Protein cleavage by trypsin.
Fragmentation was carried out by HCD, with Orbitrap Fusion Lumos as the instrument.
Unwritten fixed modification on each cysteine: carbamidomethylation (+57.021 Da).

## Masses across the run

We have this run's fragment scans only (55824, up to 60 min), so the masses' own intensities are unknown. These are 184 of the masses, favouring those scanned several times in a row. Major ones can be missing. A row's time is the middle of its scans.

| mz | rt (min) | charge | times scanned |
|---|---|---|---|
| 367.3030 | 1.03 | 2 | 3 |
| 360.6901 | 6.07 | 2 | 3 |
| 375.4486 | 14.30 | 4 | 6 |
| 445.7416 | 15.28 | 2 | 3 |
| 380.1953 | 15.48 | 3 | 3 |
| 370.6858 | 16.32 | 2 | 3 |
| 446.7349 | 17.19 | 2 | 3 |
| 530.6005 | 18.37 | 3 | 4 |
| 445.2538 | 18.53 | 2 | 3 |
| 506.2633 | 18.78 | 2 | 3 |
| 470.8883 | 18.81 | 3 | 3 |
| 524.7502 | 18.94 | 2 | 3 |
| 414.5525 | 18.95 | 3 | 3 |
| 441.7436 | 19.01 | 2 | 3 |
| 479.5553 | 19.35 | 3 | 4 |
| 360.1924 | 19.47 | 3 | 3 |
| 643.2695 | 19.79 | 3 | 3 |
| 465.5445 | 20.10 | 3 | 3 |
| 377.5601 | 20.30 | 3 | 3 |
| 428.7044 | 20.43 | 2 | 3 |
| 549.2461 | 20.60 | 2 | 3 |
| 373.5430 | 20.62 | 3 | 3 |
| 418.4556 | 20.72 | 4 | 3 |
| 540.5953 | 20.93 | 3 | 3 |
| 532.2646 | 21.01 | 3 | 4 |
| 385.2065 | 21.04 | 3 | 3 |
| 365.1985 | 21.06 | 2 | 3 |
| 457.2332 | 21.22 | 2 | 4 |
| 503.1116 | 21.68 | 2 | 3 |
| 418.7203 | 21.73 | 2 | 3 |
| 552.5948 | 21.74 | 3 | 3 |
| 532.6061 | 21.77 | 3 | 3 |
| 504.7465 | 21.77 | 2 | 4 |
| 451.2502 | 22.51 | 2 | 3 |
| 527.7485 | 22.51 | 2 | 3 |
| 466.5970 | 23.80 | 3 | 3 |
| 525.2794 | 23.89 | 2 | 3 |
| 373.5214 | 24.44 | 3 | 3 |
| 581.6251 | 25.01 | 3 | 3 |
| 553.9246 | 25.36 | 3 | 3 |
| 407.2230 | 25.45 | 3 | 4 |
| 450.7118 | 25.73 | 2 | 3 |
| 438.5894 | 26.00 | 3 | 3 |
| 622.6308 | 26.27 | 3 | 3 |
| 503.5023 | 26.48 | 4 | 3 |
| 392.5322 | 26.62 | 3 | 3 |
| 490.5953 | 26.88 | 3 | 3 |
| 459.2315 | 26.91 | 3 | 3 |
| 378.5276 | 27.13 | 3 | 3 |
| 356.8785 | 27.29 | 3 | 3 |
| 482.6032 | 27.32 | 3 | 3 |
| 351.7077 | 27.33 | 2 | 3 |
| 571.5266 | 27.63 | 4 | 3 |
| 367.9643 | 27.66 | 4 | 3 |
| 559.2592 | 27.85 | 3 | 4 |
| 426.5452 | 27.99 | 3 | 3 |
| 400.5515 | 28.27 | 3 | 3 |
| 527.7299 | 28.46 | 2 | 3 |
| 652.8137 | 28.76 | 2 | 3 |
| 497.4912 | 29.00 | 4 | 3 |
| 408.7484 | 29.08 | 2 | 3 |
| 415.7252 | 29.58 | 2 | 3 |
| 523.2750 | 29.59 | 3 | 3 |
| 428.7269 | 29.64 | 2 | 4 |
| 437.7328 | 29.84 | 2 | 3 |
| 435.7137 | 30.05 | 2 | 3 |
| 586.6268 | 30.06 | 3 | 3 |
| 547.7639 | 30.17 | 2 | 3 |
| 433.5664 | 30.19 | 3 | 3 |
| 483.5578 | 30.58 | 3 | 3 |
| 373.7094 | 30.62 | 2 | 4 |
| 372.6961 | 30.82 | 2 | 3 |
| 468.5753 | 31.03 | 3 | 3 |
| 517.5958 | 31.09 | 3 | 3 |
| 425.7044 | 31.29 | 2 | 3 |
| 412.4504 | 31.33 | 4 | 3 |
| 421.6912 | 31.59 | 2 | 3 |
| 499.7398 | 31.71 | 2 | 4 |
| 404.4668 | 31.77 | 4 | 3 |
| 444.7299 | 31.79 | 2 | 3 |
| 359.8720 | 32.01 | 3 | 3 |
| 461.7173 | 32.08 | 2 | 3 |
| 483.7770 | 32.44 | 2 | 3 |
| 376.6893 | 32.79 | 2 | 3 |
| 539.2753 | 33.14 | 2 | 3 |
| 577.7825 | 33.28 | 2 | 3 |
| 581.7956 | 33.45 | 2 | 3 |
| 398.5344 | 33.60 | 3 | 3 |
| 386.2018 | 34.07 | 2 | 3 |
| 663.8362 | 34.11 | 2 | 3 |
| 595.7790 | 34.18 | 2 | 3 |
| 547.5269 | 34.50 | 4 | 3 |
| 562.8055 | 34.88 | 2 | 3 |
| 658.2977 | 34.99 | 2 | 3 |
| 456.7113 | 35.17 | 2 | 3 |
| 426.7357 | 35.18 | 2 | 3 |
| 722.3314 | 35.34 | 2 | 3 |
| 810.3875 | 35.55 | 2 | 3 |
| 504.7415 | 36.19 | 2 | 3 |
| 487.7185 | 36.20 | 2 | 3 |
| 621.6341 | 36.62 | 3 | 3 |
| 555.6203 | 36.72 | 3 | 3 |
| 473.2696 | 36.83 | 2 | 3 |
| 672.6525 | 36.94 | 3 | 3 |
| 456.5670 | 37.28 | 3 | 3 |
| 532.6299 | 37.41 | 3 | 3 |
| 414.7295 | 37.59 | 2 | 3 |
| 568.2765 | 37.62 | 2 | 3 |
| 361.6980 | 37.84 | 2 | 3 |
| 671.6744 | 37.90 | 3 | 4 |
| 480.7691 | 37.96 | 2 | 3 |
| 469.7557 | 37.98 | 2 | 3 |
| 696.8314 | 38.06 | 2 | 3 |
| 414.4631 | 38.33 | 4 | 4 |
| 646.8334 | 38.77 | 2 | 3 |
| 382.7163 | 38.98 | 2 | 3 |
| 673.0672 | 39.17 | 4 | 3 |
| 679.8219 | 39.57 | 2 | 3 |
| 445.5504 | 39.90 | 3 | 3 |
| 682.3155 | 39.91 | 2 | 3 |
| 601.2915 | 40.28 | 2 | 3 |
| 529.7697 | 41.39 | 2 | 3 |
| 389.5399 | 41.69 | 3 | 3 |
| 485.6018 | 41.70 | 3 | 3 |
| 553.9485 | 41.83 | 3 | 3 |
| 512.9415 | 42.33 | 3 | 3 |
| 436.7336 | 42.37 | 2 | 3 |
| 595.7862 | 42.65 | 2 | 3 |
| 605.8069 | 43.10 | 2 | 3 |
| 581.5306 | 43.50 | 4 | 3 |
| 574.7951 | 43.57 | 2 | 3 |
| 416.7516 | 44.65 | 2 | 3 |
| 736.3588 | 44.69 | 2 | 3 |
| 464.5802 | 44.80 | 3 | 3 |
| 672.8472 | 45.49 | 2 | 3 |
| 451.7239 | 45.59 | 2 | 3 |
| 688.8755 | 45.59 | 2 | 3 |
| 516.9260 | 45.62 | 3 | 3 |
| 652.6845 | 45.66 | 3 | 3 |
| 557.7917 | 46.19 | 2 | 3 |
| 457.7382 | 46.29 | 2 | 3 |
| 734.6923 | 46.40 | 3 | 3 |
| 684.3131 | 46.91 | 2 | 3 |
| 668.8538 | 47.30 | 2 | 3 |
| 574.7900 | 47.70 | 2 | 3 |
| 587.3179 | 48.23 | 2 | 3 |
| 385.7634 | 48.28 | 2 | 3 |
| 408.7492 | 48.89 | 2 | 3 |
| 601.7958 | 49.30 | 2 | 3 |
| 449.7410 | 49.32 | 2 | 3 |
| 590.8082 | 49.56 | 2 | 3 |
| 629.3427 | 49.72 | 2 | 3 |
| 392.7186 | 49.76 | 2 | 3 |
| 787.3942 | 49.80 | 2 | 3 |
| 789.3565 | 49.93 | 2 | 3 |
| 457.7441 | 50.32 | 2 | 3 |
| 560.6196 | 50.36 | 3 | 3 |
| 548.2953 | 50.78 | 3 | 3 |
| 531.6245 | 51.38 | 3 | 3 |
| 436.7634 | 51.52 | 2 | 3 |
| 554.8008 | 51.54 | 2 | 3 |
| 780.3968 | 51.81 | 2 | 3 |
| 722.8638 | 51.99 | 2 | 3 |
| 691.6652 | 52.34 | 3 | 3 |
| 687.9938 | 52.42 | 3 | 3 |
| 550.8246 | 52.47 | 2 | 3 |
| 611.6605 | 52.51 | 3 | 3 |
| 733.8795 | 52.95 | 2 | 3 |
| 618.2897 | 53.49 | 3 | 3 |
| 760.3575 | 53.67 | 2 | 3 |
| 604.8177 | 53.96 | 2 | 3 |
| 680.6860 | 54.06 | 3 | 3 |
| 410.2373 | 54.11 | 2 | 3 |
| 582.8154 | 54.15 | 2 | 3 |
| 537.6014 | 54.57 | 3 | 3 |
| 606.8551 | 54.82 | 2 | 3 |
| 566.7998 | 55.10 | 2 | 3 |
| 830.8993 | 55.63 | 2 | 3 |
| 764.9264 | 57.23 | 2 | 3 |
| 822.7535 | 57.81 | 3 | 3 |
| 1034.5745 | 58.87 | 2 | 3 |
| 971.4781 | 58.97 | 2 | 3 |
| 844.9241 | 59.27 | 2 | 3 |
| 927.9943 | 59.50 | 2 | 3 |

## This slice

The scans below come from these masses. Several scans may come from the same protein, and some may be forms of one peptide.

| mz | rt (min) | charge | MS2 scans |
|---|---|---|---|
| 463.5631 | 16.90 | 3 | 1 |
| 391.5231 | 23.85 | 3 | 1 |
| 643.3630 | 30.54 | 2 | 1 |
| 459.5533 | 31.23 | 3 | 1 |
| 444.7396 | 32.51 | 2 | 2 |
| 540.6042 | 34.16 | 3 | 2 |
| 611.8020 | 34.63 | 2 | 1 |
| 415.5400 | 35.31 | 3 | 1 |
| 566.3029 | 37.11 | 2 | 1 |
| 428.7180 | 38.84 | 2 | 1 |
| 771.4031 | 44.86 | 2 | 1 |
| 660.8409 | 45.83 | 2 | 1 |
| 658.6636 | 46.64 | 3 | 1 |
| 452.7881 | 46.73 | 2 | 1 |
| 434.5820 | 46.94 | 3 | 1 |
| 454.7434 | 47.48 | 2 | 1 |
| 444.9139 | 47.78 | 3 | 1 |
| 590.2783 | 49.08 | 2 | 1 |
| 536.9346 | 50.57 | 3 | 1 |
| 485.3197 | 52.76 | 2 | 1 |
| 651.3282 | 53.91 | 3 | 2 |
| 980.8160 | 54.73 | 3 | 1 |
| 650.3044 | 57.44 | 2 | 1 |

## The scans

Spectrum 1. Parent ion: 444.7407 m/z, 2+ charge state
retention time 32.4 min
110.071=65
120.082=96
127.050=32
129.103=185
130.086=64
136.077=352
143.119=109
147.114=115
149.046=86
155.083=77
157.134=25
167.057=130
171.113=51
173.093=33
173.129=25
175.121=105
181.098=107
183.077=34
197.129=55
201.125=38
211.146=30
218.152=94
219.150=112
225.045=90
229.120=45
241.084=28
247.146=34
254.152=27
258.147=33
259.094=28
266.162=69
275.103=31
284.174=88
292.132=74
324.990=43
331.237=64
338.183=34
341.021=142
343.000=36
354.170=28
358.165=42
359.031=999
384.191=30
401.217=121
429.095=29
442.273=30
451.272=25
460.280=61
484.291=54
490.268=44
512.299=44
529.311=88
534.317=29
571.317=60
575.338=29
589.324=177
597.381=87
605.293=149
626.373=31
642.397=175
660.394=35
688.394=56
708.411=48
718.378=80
Peak annotations:
129.103: y1-H2O
589.324: y5
147.114: y1
218.152: y2
130.086: y1-NH3
331.237: y3
460.280: y4
571.317: y5-H2O
688.394: y6
201.125: y2-NH3
183.077: b2-H2O
173.093: a2
442.273: y4-H2O
Peptide: EAVEQ[+0.9840]LAK
Reliability: fairly confident, 90%

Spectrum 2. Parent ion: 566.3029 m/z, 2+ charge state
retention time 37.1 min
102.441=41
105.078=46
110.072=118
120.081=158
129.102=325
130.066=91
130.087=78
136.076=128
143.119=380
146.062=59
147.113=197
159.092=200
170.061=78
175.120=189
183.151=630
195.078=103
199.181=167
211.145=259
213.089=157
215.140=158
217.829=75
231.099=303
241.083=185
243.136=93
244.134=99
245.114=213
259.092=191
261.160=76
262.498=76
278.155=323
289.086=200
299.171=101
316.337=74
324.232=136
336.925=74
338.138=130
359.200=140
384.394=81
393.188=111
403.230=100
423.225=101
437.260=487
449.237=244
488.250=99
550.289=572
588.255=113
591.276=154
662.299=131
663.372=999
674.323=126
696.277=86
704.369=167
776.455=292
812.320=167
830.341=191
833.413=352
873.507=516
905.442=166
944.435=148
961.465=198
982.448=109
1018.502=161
Peak annotations:
663.372: y6
550.289: y5
873.507: y8
437.260: y8++
129.102: y1-H2O
231.099: a2
776.455: y7
449.237: y4
147.113: y1
259.092: b2
241.083: b2-H2O
324.232: int PIL
338.138: b3-H2O
244.134: y2-NH3
130.087: y1-NH3
261.160: y2
Peptide: EEPILTSTNK
Reliability: confident, 99%

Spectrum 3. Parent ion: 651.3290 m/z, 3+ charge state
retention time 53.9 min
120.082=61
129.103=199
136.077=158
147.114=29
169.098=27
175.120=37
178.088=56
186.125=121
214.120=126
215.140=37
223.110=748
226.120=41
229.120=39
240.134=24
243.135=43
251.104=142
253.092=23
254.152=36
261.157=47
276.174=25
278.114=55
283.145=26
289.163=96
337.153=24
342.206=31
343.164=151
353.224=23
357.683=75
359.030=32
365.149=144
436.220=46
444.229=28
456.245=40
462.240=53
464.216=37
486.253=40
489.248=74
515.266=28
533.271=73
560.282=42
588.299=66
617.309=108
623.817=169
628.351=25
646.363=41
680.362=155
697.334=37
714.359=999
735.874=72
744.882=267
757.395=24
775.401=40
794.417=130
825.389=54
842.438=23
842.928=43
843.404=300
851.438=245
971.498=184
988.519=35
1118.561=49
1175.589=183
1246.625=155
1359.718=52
Peak annotations:
714.359: y7
223.110: a2
843.404: y8
744.882: y14++
851.438: y16++
971.498: y9
1175.589: y11
623.817: y12++
136.077: imm. Y
680.362: y13++
1246.625: y12
343.164: int NVE
365.149: b3
251.104: b2
794.417: y15++
214.120: int NV
186.125: int NV-CO
617.309: y6
289.163: y2
357.683: y7++
489.248: y4
735.874: y14-H2O++
588.299: y11++
120.082: imm. F
278.114: int YN
825.389: y8-H2O
462.240: int GFKE
1359.718: y13
1118.561: y10
436.220: a4
842.928: y16-NH3++
243.135: int EI
560.282: y5
226.120: int PGA
486.253: y9++
229.120: int VE
697.334: y7-NH3
215.140: int EI-CO
464.216: b4
175.120: y1
342.206: int VEI
276.174: int FK
337.153: a3
842.438: y16-H2O++
Peptide: SYNVEIAGFKEPGAAENR
Reliability: confident, 99%

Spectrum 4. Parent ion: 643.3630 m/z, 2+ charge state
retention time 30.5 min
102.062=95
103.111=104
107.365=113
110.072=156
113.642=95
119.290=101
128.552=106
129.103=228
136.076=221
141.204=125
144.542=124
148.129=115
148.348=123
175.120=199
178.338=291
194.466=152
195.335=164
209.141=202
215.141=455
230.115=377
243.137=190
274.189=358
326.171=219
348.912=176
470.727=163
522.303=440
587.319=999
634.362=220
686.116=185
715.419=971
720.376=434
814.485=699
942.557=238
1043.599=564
Peak annotations:
587.319: y5
715.419: y6
814.485: y7
1043.599: y9
215.141: a2
522.303: y9++
230.115: int TQ
274.189: y2
942.557: y8
634.362: parent-H2O++
326.171: b3-H2O
175.120: y1
243.137: b2
Peptide: EITQVKPSEVR
Reliability: confident, 99%

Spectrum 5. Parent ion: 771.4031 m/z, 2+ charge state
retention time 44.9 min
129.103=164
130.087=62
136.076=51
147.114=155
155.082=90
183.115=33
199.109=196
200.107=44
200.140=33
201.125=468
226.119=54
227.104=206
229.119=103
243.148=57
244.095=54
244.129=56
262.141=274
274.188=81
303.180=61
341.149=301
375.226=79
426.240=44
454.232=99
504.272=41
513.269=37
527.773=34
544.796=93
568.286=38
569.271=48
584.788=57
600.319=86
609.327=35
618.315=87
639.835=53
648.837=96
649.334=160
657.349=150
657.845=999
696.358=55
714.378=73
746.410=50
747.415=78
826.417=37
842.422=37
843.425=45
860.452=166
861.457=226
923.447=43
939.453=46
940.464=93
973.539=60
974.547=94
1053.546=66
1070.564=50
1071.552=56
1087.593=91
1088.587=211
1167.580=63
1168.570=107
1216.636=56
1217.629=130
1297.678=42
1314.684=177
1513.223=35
Peak annotations:
201.125: a2
341.149: int PEN
262.141: y2
860.452: y7
129.103: y1-H2O
147.114: y1
657.349: y11++
229.119: b2
454.232: b8-NH3++
648.837: y11-NH3++
1087.593: y9
618.315: y5
375.226: y3
1167.580: b10
130.087: y1-NH3
973.539: y8
244.129: y2-H2O
1216.636: y10
746.410: y6
1070.564: y9-NH3
569.271: b5
843.425: y7-NH3
504.272: y4
Peptide: DLPENINKNEIDK
Reliability: confident, 99%

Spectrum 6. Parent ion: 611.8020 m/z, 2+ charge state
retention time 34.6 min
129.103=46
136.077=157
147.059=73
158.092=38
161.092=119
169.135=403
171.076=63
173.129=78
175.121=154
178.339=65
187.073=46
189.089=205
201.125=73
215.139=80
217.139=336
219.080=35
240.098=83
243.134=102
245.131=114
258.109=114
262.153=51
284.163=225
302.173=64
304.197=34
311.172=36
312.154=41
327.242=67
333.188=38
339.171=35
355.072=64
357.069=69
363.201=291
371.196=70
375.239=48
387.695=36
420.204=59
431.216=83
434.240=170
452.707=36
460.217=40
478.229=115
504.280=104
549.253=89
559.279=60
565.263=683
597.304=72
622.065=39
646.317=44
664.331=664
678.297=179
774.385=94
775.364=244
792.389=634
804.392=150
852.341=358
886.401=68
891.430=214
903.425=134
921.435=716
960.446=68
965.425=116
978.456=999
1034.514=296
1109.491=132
Peak annotations:
921.435: y8
565.263: y5
664.331: y6
792.389: y7
1034.514: y9
363.201: y3
775.364: y7-NH3
284.163: b3-H2O
189.089: b2
175.121: y1
903.425: y8-H2O
161.092: a2
478.229: y4
258.109: int EQ
243.134: int LE
774.385: y7-H2O
240.098: int EQ-H2O
431.216: b4
215.139: int LE-CO
173.129: int SL-CO
201.125: int SL
371.196: int LEQ
302.173: b3
171.076: b2-H2O
559.279: b5
262.153: y2
646.317: y6-H2O
460.217: y4-H2O
158.092: y1-NH3
452.707: y8-NH3++
387.695: y7-H2O++
Peptide: TSLEQVSDTSR
Reliability: confident, 99%

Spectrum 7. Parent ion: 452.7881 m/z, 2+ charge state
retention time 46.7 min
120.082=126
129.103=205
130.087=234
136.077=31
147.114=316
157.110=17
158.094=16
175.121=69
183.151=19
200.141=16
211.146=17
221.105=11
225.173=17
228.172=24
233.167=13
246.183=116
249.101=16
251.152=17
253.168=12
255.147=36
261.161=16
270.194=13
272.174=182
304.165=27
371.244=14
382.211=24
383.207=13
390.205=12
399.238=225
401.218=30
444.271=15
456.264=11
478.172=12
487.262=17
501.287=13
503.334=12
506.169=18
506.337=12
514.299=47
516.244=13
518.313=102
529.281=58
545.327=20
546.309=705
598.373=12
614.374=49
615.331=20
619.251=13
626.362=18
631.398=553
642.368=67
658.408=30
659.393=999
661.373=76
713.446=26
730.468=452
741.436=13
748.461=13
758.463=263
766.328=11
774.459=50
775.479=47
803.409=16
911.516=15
Peak annotations:
659.393: b5
546.309: b4
631.398: a5
730.468: a6
147.114: y1
758.463: b6
130.087: y1-NH3
399.238: b3
129.103: y1-H2O
120.082: imm. F
246.183: y2
518.313: a4
642.368: b5-NH3
529.281: b4-NH3
382.211: b3-NH3
228.172: y2-H2O
261.161: int FL
444.271: parent-NH3++
371.244: a3
233.167: int FL-CO
741.436: b6-NH3
748.461: y6
270.194: b2
253.168: b2-NH3
390.205: int IEF
506.337: y4
Peptide: RIEFLVK
Reliability: confident, 99%

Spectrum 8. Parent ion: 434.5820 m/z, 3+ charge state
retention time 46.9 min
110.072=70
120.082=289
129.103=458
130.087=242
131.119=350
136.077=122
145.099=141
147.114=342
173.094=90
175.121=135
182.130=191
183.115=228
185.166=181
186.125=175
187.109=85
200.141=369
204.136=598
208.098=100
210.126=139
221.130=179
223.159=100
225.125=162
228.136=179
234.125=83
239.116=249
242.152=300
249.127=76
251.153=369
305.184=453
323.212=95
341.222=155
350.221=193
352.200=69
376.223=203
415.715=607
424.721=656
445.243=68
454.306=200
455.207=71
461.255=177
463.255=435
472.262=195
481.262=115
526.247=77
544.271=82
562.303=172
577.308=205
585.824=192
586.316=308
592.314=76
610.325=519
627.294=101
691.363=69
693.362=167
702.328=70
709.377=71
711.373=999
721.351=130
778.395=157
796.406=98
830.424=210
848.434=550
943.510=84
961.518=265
Peak annotations:
711.373: y7
424.721: y8++
415.715: y8-H2O++
204.136: y2
848.434: y8
610.325: y6
129.103: y1-H2O
305.184: y3
463.255: y5
200.141: int QV-CO
251.153: int LH
147.114: y1
586.316: y11-NH3++
242.152: b2
120.082: imm. F
961.518: y9
239.116: int HT
130.087: y1-NH3
830.424: y8-H2O
376.223: y4
454.306: b4
472.262: y9-H2O++
350.221: int VLH
585.824: y11-H2O++
228.136: int QV
221.130: int TF-CO
186.125: y2-H2O
693.362: y7-H2O
225.125: b2-NH3
341.222: b3
145.099: int AT-CO
481.262: y9++
223.159: int LH-CO
323.212: b3-H2O
173.094: int AT
187.109: y2-NH3
943.510: y9-H2O
249.127: int TF
592.314: y6-H2O
110.072: imm. H
352.200: int LHT
445.243: y5-H2O
Peptide: IQVLHTFSATGK
Reliability: confident, 99%

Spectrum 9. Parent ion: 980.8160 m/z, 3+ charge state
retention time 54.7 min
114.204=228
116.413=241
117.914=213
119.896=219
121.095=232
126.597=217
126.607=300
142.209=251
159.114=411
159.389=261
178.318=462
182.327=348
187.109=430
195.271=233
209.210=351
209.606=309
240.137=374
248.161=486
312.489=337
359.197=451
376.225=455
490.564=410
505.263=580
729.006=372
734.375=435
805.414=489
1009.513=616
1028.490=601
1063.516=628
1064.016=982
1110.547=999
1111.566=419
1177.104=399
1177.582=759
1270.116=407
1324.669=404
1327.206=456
Peak annotations:
1110.547: y10
1064.016: y19++
1177.582: y21++
1009.513: y9
1028.490: y18++
505.263: y4
805.414: y7
248.161: y2
376.225: y3
359.197: y3-NH3
734.375: y6
187.109: b2
1111.566: y20-H2O++
159.114: a2
1270.116: y23++
1324.669: y12
240.137: b3-H2O
Peptide: VSAGSGQNLASQ[+0.9840]TYNHTITGFATQEQTK
Reliability: tentative, 50%
Could also be: VSAGSGQNLASQTYN[+0.9840]HTITGFATQEQTK, doubtful, 30%
The site of the modification is ambiguous.

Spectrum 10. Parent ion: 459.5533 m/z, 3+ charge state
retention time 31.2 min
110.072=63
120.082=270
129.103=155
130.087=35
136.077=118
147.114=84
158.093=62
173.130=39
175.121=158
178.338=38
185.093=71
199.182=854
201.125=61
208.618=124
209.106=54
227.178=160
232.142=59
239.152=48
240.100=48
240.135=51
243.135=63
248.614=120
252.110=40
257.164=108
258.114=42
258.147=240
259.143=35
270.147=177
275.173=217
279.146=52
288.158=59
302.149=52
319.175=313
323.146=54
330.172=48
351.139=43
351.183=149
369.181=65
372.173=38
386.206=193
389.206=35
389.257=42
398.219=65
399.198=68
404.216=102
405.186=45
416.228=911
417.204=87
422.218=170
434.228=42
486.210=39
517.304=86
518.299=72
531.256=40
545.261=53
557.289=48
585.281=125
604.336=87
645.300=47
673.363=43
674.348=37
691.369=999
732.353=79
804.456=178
Peak annotations:
416.228: y4
319.175: y3
120.082: imm. F
422.218: b4
175.121: y1
351.183: b3
585.281: b5
208.618: y4++
136.077: imm. Y
732.353: b6
399.198: y4-NH3
398.219: y4-H2O
110.072: imm. H
158.093: y1-NH3
232.142: y2
323.146: int NHA
302.149: y3-NH3
557.289: a5
645.300: y6
531.256: y5
486.210: int NHAY
Peptide: VNHAYFNDPSGR
Reliability: confident, 99%
Apparently also in the isolation window: IISSIEQK, charge 2, m/z 459.27; its peaks: y1 147.114, b2 227.178, y2 275.173, y3 404.216, y4 517.304, y5 604.336, y6 691.369, y7 804.456

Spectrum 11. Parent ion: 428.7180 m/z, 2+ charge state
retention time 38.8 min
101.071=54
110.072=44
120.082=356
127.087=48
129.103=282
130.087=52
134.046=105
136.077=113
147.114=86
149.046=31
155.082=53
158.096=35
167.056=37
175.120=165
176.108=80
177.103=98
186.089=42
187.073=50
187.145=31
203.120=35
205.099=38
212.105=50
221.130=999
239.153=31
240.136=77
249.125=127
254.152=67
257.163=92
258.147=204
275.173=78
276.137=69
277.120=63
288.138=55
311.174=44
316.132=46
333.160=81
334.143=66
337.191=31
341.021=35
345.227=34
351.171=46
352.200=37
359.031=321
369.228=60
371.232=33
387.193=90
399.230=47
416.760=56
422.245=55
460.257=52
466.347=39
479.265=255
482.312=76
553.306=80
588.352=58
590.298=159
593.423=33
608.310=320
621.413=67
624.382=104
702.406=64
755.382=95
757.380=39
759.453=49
Peak annotations:
221.130: a2
120.082: imm. F
608.310: y5
129.103: y1-H2O
479.265: y4
258.147: y2-NH3
590.298: y5-H2O
249.125: b2
177.103: int GF-CO
755.382: y6
257.163: y2-H2O
147.114: y1
333.160: int GFQ
275.173: y2
240.136: y4++
276.137: int FQ
334.143: int FEG
277.120: int FE
422.245: y3
101.071: imm. Q
130.087: y1-NH3
187.073: int EG
316.132: int FEG-H2O
205.099: int GF
Peptide: TFEGFQK
Reliability: confident, 99%

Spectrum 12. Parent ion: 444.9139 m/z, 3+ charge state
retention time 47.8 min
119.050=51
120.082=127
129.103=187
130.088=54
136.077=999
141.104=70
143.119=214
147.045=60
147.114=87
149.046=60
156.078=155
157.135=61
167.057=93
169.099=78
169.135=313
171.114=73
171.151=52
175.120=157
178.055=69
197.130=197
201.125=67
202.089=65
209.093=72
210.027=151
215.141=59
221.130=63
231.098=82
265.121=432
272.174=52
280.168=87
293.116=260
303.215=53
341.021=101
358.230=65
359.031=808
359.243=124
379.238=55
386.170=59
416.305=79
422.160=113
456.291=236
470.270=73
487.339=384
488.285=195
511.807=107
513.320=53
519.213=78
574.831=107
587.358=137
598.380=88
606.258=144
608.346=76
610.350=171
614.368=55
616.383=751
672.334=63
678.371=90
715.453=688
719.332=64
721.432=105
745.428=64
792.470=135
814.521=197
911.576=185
Peak annotations:
136.077: imm. Y
616.383: y5
715.453: y6
265.121: a2
487.339: y4
169.135: int PV-CO
293.116: b2
456.291: y8++
814.521: y7
197.130: int PV
129.103: y1-H2O
911.576: y8
422.160: b3
511.807: y9-H2O++
147.114: y1
416.305: y3
519.213: b4
358.230: y6++
130.088: y1-NH3
303.215: y2
Peptide: YEEPVVEALRK
Reliability: confident, 99%

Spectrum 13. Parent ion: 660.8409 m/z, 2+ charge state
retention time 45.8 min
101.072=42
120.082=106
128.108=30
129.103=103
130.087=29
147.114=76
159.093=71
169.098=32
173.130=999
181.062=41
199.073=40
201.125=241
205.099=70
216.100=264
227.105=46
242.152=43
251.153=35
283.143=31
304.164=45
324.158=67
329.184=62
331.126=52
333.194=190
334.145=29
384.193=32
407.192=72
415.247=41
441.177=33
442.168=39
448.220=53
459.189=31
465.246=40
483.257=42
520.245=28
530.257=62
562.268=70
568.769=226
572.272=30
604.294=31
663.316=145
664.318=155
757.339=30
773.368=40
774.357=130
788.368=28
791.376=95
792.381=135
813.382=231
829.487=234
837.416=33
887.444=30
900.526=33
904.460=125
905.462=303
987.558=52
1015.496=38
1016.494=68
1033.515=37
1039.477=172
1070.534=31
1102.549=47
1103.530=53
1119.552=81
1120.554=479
Peak annotations:
173.130: a2
1120.554: y9 iso1
905.462: y7 iso1
201.125: b2
333.194: y2
664.318: y5 iso1
663.316: y5
792.381: y6 iso1
904.460: y7
129.103: y1-H2O
791.376: y6
1119.552: y9
147.114: y1
159.093: imm. W
562.268: y4
1016.494: y8-NH3 iso1
329.184: int SQL
448.220: y3
331.126: int TND
101.072: imm. Q
773.368: y6-H2O
1015.496: y8-NH3
459.189: int QTND
130.087: y1-NH3
Peptide: TVSQLQTNDWK with an M+1 precursor
Reliability: confident, 99%

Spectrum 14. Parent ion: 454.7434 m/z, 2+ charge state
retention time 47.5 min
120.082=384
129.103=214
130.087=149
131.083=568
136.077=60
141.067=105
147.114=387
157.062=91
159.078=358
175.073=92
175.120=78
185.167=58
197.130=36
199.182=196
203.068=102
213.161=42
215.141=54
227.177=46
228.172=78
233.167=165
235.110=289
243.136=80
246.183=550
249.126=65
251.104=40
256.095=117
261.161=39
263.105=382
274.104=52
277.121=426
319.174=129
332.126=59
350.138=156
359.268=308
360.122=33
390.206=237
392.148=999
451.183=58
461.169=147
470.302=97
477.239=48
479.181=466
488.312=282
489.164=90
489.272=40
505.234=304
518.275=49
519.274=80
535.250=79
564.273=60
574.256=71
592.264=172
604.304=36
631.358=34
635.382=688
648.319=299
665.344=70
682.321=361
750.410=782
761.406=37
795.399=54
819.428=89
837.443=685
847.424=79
Peak annotations:
392.148: int DFE
750.410: y6
635.382: y5
837.443: y7
131.083: a2
246.183: y2
479.181: int SDFE
277.121: int FE
147.114: y1
120.082: imm. F
263.105: int DF
159.078: b2
359.268: y3
505.234: int DFEI
235.110: int DF-CO
488.312: y4
390.206: int FEI
129.103: y1-H2O
350.138: int SDF
130.087: y1-NH3
256.095: b3-H2O
141.067: b2-H2O
203.068: int SD
470.302: y4-H2O
175.073: int SD-CO
819.428: y7-H2O
243.136: int EI
228.172: y2-H2O
249.126: int FE-CO
332.126: int SDF-H2O
185.167: int IV-CO
215.141: int EI-CO
274.104: b3
213.161: int IV
489.272: int FEIV
Peptide: ASDFEIVK
Reliability: confident, 99%

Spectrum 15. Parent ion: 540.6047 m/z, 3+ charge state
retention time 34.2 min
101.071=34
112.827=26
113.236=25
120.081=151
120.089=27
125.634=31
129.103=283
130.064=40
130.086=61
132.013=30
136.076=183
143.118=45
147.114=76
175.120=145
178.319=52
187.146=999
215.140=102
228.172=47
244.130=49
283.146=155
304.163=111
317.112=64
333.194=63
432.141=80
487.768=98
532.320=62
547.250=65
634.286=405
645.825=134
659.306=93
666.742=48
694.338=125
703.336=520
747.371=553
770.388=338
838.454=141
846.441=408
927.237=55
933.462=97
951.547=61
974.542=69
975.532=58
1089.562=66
Peak annotations:
187.146: a2
747.371: y6
703.336: y12++
846.441: y7
634.286: y5
175.120: y1
645.825: y11++
694.338: y12-H2O++
304.163: y2
215.140: b2
487.768: y8++
432.141: int DSND
974.542: y8
1089.562: y9
547.250: y4
317.112: int DSN
244.130: int DK
228.172: int KV
Peptide: TLDSNDKVLSNEER
Reliability: confident, 99%

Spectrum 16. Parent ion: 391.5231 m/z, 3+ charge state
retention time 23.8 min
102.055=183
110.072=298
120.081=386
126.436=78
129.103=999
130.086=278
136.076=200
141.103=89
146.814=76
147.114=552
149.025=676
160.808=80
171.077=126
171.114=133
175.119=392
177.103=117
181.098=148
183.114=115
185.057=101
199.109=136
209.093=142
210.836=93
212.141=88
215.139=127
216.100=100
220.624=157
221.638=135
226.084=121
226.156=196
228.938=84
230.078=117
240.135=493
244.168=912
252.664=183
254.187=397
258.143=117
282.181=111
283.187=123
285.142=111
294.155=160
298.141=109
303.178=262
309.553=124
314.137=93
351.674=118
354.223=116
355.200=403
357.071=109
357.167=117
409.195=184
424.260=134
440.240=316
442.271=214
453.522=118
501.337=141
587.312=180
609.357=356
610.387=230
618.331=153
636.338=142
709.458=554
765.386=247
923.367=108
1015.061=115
Peak annotations:
175.119: y1
120.081: imm. F
440.240: y3
110.072: imm. H
303.178: y2
102.055: imm. E
587.312: y4
294.155: y4++
220.624: y3++
226.084: b2-H2O
351.674: y5++
216.100: a2
Peptide: NEINDFHQR
Reliability: fairly confident, 95%

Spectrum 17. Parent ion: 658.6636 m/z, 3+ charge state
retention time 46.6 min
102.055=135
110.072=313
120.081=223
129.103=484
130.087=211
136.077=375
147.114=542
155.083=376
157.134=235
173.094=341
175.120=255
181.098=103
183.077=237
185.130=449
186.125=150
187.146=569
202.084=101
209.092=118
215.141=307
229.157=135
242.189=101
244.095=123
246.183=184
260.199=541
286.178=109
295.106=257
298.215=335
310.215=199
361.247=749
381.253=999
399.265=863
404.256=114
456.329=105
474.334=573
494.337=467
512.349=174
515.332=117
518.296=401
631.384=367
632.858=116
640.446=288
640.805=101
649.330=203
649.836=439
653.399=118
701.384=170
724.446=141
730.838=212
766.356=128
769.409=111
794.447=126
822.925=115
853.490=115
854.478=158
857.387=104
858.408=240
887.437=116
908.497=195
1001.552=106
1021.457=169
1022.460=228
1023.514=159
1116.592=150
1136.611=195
Peak annotations:
147.114: y1
129.103: y1-H2O
518.296: y5
136.077: imm. Y
631.384: y6
173.094: a2
110.072: imm. H
183.077: b2-H2O
130.087: y1-NH3
1136.611: y10
908.497: y8
246.183: y2
701.384: y12++
1023.514: y9
229.157: y2-NH3
102.055: a1
794.447: y7
887.437: y15++
632.858: y11++
822.925: y14++
404.256: y4
Peptide: EAENQ[+0.9840]HKLDNYINSAVK
Reliability: tentative, 50%
Could also be: EAEN[+0.9840]QHKLDNYINSAVK, tentative, 45%
The site of the modification is ambiguous.

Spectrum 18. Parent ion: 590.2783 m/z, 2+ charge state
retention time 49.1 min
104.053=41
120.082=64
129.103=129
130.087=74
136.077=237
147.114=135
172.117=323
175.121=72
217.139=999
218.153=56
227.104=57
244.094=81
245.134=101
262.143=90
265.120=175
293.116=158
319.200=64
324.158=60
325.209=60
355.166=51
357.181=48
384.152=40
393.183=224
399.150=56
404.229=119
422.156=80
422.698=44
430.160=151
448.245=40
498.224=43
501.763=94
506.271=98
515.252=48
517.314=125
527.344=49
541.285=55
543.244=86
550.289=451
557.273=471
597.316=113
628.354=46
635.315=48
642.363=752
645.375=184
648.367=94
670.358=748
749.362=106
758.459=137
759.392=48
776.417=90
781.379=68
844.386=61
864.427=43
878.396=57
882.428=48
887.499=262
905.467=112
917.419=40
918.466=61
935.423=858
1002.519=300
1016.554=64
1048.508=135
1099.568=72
Peak annotations:
217.139: a2
935.423: y8
393.183: y3
430.160: int GENE
147.114: y1
1048.508: y9
129.103: y1-H2O
749.362: y6
245.134: b2
506.271: y4
262.143: y2
130.087: y1-NH3
878.396: y7
357.181: int NEI
635.315: y5
104.053: imm. M
917.419: y8-H2O
Peptide: MIGENEIMDK
Reliability: confident, 99%
Apparently also in the isolation window: DREVGIPPEQSLETAK, charge 3, m/z 590.31; its peaks: y2 218.153, y3 319.200, y4 448.245, b5 557.273, y6 648.367, b6 670.358, y7 776.417, y8 905.467, y9 1002.519, y10 1099.568

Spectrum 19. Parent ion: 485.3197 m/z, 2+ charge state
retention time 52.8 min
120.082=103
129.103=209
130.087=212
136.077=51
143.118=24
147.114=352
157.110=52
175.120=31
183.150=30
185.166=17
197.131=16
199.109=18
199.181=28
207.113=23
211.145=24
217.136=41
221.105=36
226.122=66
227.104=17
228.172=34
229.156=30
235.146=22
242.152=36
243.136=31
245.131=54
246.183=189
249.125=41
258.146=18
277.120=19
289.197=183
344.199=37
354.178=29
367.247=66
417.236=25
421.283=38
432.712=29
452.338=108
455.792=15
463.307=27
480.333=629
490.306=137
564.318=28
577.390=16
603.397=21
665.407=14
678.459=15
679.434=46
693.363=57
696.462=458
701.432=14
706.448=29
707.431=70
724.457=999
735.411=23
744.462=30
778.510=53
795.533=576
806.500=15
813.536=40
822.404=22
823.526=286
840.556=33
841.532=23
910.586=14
Peak annotations:
724.457: b6
480.333: b4
795.533: a7
696.462: a6
147.114: y1
823.526: b7
130.087: y1-NH3
129.103: y1-H2O
246.183: y2
289.197: b5++
490.306: y4
452.338: a4
120.082: imm. F
707.431: b6-NH3
367.247: b3
245.131: int PF
217.136: int PF-CO
813.536: y7
421.283: int PIIP
344.199: int PFV
228.172: y2-H2O
229.156: y2-NH3
183.150: int PI-CO
706.448: b6-H2O
463.307: b4-NH3
211.145: int PI
603.397: y5
577.390: b5
806.500: b7-NH3
Peptide: RPIIPFVK
Reliability: confident, 99%

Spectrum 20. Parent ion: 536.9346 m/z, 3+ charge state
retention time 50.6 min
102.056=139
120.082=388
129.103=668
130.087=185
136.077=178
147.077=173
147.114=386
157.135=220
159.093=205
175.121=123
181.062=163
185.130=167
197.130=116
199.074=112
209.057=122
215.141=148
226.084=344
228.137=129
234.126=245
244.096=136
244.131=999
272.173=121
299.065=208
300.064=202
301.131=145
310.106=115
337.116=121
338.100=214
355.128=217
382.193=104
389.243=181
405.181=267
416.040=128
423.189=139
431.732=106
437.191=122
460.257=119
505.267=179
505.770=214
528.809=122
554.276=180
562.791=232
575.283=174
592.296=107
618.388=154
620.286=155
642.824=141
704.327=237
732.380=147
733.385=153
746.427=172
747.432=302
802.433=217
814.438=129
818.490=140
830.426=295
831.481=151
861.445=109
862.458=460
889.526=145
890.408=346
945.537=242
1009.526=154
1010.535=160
Peak annotations:
129.103: y1-H2O
862.458: y7
120.082: imm. F
147.114: y1
226.084: b2-H2O
747.432: y6
355.128: b3-H2O
505.770: y8++ iso1
130.087: y1-NH3
389.243: y3
505.267: y8++
1010.535: y8 iso1
618.388: y5
1009.526: y8
102.056: a1
244.096: b2
431.732: y7++
Peptide: ENELNFDETKLEK
Reliability: confident, 99%

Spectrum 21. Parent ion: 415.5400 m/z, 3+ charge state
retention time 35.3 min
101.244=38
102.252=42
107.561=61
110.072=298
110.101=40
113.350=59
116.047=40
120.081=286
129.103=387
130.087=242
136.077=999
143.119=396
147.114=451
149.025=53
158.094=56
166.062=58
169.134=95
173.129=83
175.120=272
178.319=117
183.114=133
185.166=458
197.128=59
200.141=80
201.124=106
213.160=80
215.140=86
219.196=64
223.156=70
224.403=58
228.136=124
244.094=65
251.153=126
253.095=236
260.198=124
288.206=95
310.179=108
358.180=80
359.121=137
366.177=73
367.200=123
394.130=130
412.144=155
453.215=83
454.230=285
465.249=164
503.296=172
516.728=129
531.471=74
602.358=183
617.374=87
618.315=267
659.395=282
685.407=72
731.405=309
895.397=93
Peak annotations:
136.077: imm. Y
185.166: a2
147.114: y1
129.103: y1-H2O
110.072: imm. H
454.230: y4
130.087: y1-NH3
465.249: b4
516.728: y8++
367.200: y3
310.179: y2
895.397: y7
213.160: b2
366.177: int IHN[+0.9840]
Peptide: VIHN[+0.9840]YYSGYK
Reliability: leaning, 65%
Could also be: VLHN[+0.9840]YYSGYK, doubtful, 30%
Mass alone cannot separate the I and L versions.

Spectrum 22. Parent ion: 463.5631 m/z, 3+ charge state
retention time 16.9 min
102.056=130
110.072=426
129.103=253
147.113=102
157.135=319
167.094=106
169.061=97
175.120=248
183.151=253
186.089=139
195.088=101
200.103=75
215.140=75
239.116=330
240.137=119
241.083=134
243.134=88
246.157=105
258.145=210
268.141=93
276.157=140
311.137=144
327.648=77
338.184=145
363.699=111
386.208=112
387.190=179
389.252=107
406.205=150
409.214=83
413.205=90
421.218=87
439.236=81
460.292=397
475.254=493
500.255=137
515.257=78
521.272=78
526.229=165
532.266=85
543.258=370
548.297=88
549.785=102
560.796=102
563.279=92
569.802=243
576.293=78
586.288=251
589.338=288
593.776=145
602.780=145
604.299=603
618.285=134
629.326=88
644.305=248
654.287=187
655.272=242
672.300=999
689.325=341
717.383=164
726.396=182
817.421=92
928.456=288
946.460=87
Peak annotations:
672.300: y6-NH3
689.325: y6
157.135: a2
928.456: y8-H2O
175.120: y1
387.190: int EEK
593.776: y10-H2O++
602.780: y10++
618.285: y5
102.056: imm. E
246.157: y2
817.421: y7
946.460: y8
409.214: y7++
Peptide: ALEEEKANEEAR
Reliability: confident, 98%
Apparently also in the isolation window: QREEEIEAQEK, charge 3, m/z 463.56; its peaks: y1 147.113, y2 276.157, y4 475.254, b4 543.258, y5 604.299, y6 717.383

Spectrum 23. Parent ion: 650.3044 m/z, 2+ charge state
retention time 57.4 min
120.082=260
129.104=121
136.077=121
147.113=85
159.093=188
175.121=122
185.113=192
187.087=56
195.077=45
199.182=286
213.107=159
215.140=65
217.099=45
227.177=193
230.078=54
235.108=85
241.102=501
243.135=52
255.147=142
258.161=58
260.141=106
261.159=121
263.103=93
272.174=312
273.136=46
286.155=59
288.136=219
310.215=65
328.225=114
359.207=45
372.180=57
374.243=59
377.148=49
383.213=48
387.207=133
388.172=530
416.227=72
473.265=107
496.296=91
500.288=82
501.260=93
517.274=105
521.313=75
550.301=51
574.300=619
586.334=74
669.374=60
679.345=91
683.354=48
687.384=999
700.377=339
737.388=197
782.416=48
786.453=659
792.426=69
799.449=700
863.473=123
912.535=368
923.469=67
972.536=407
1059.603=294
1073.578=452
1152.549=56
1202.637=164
Peak annotations:
120.082: imm. F
737.388: y6
159.093: imm. W
129.104: y1-H2O
261.159: y2
263.103: b2
235.108: a2
147.113: y1
521.313: y4
923.469: y7
374.243: y3
1152.549: y9
377.148: b3
Peptide: FDNWSEFLNK
Reliability: fairly confident, 90%

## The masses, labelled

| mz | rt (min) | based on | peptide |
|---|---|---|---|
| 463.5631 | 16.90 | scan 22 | ALEEEKANEEAR |
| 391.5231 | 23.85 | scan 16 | NEINDFHQR |
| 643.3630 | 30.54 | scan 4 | EITQVKPSEVR |
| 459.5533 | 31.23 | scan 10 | VNHAYFNDPSGR |
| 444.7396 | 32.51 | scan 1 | EAVEQ[+0.9840]LAK |
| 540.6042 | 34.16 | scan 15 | TLDSNDKVLSNEER |
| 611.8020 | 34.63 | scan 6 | TSLEQVSDTSR |
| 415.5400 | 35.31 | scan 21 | VIHN[+0.9840]YYSGYK (I or L uncertain) |
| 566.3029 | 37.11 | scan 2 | EEPILTSTNK |
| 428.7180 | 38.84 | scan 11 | TFEGFQK |
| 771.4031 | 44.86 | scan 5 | DLPENINKNEIDK |
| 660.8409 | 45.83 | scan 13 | TVSQLQTNDWK with an M+1 precursor |
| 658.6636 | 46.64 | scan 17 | EAENQ[+0.9840]HKLDNYINSAVK (site uncertain) |
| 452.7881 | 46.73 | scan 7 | RIEFLVK |
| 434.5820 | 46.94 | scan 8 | IQVLHTFSATGK |
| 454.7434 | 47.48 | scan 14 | ASDFEIVK |
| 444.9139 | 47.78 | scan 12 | YEEPVVEALRK |
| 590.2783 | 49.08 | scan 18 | MIGENEIMDK |
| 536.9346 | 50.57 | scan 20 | ENELNFDETKLEK |
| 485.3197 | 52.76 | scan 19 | RPIIPFVK |
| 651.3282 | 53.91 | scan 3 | SYNVEIAGFKEPGAAENR |
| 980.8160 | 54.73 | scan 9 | VSAGSGQNLASQ[+0.9840]TYNHTITGFATQEQTK (only a guess) |
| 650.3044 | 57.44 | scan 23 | FDNWSEFLNK |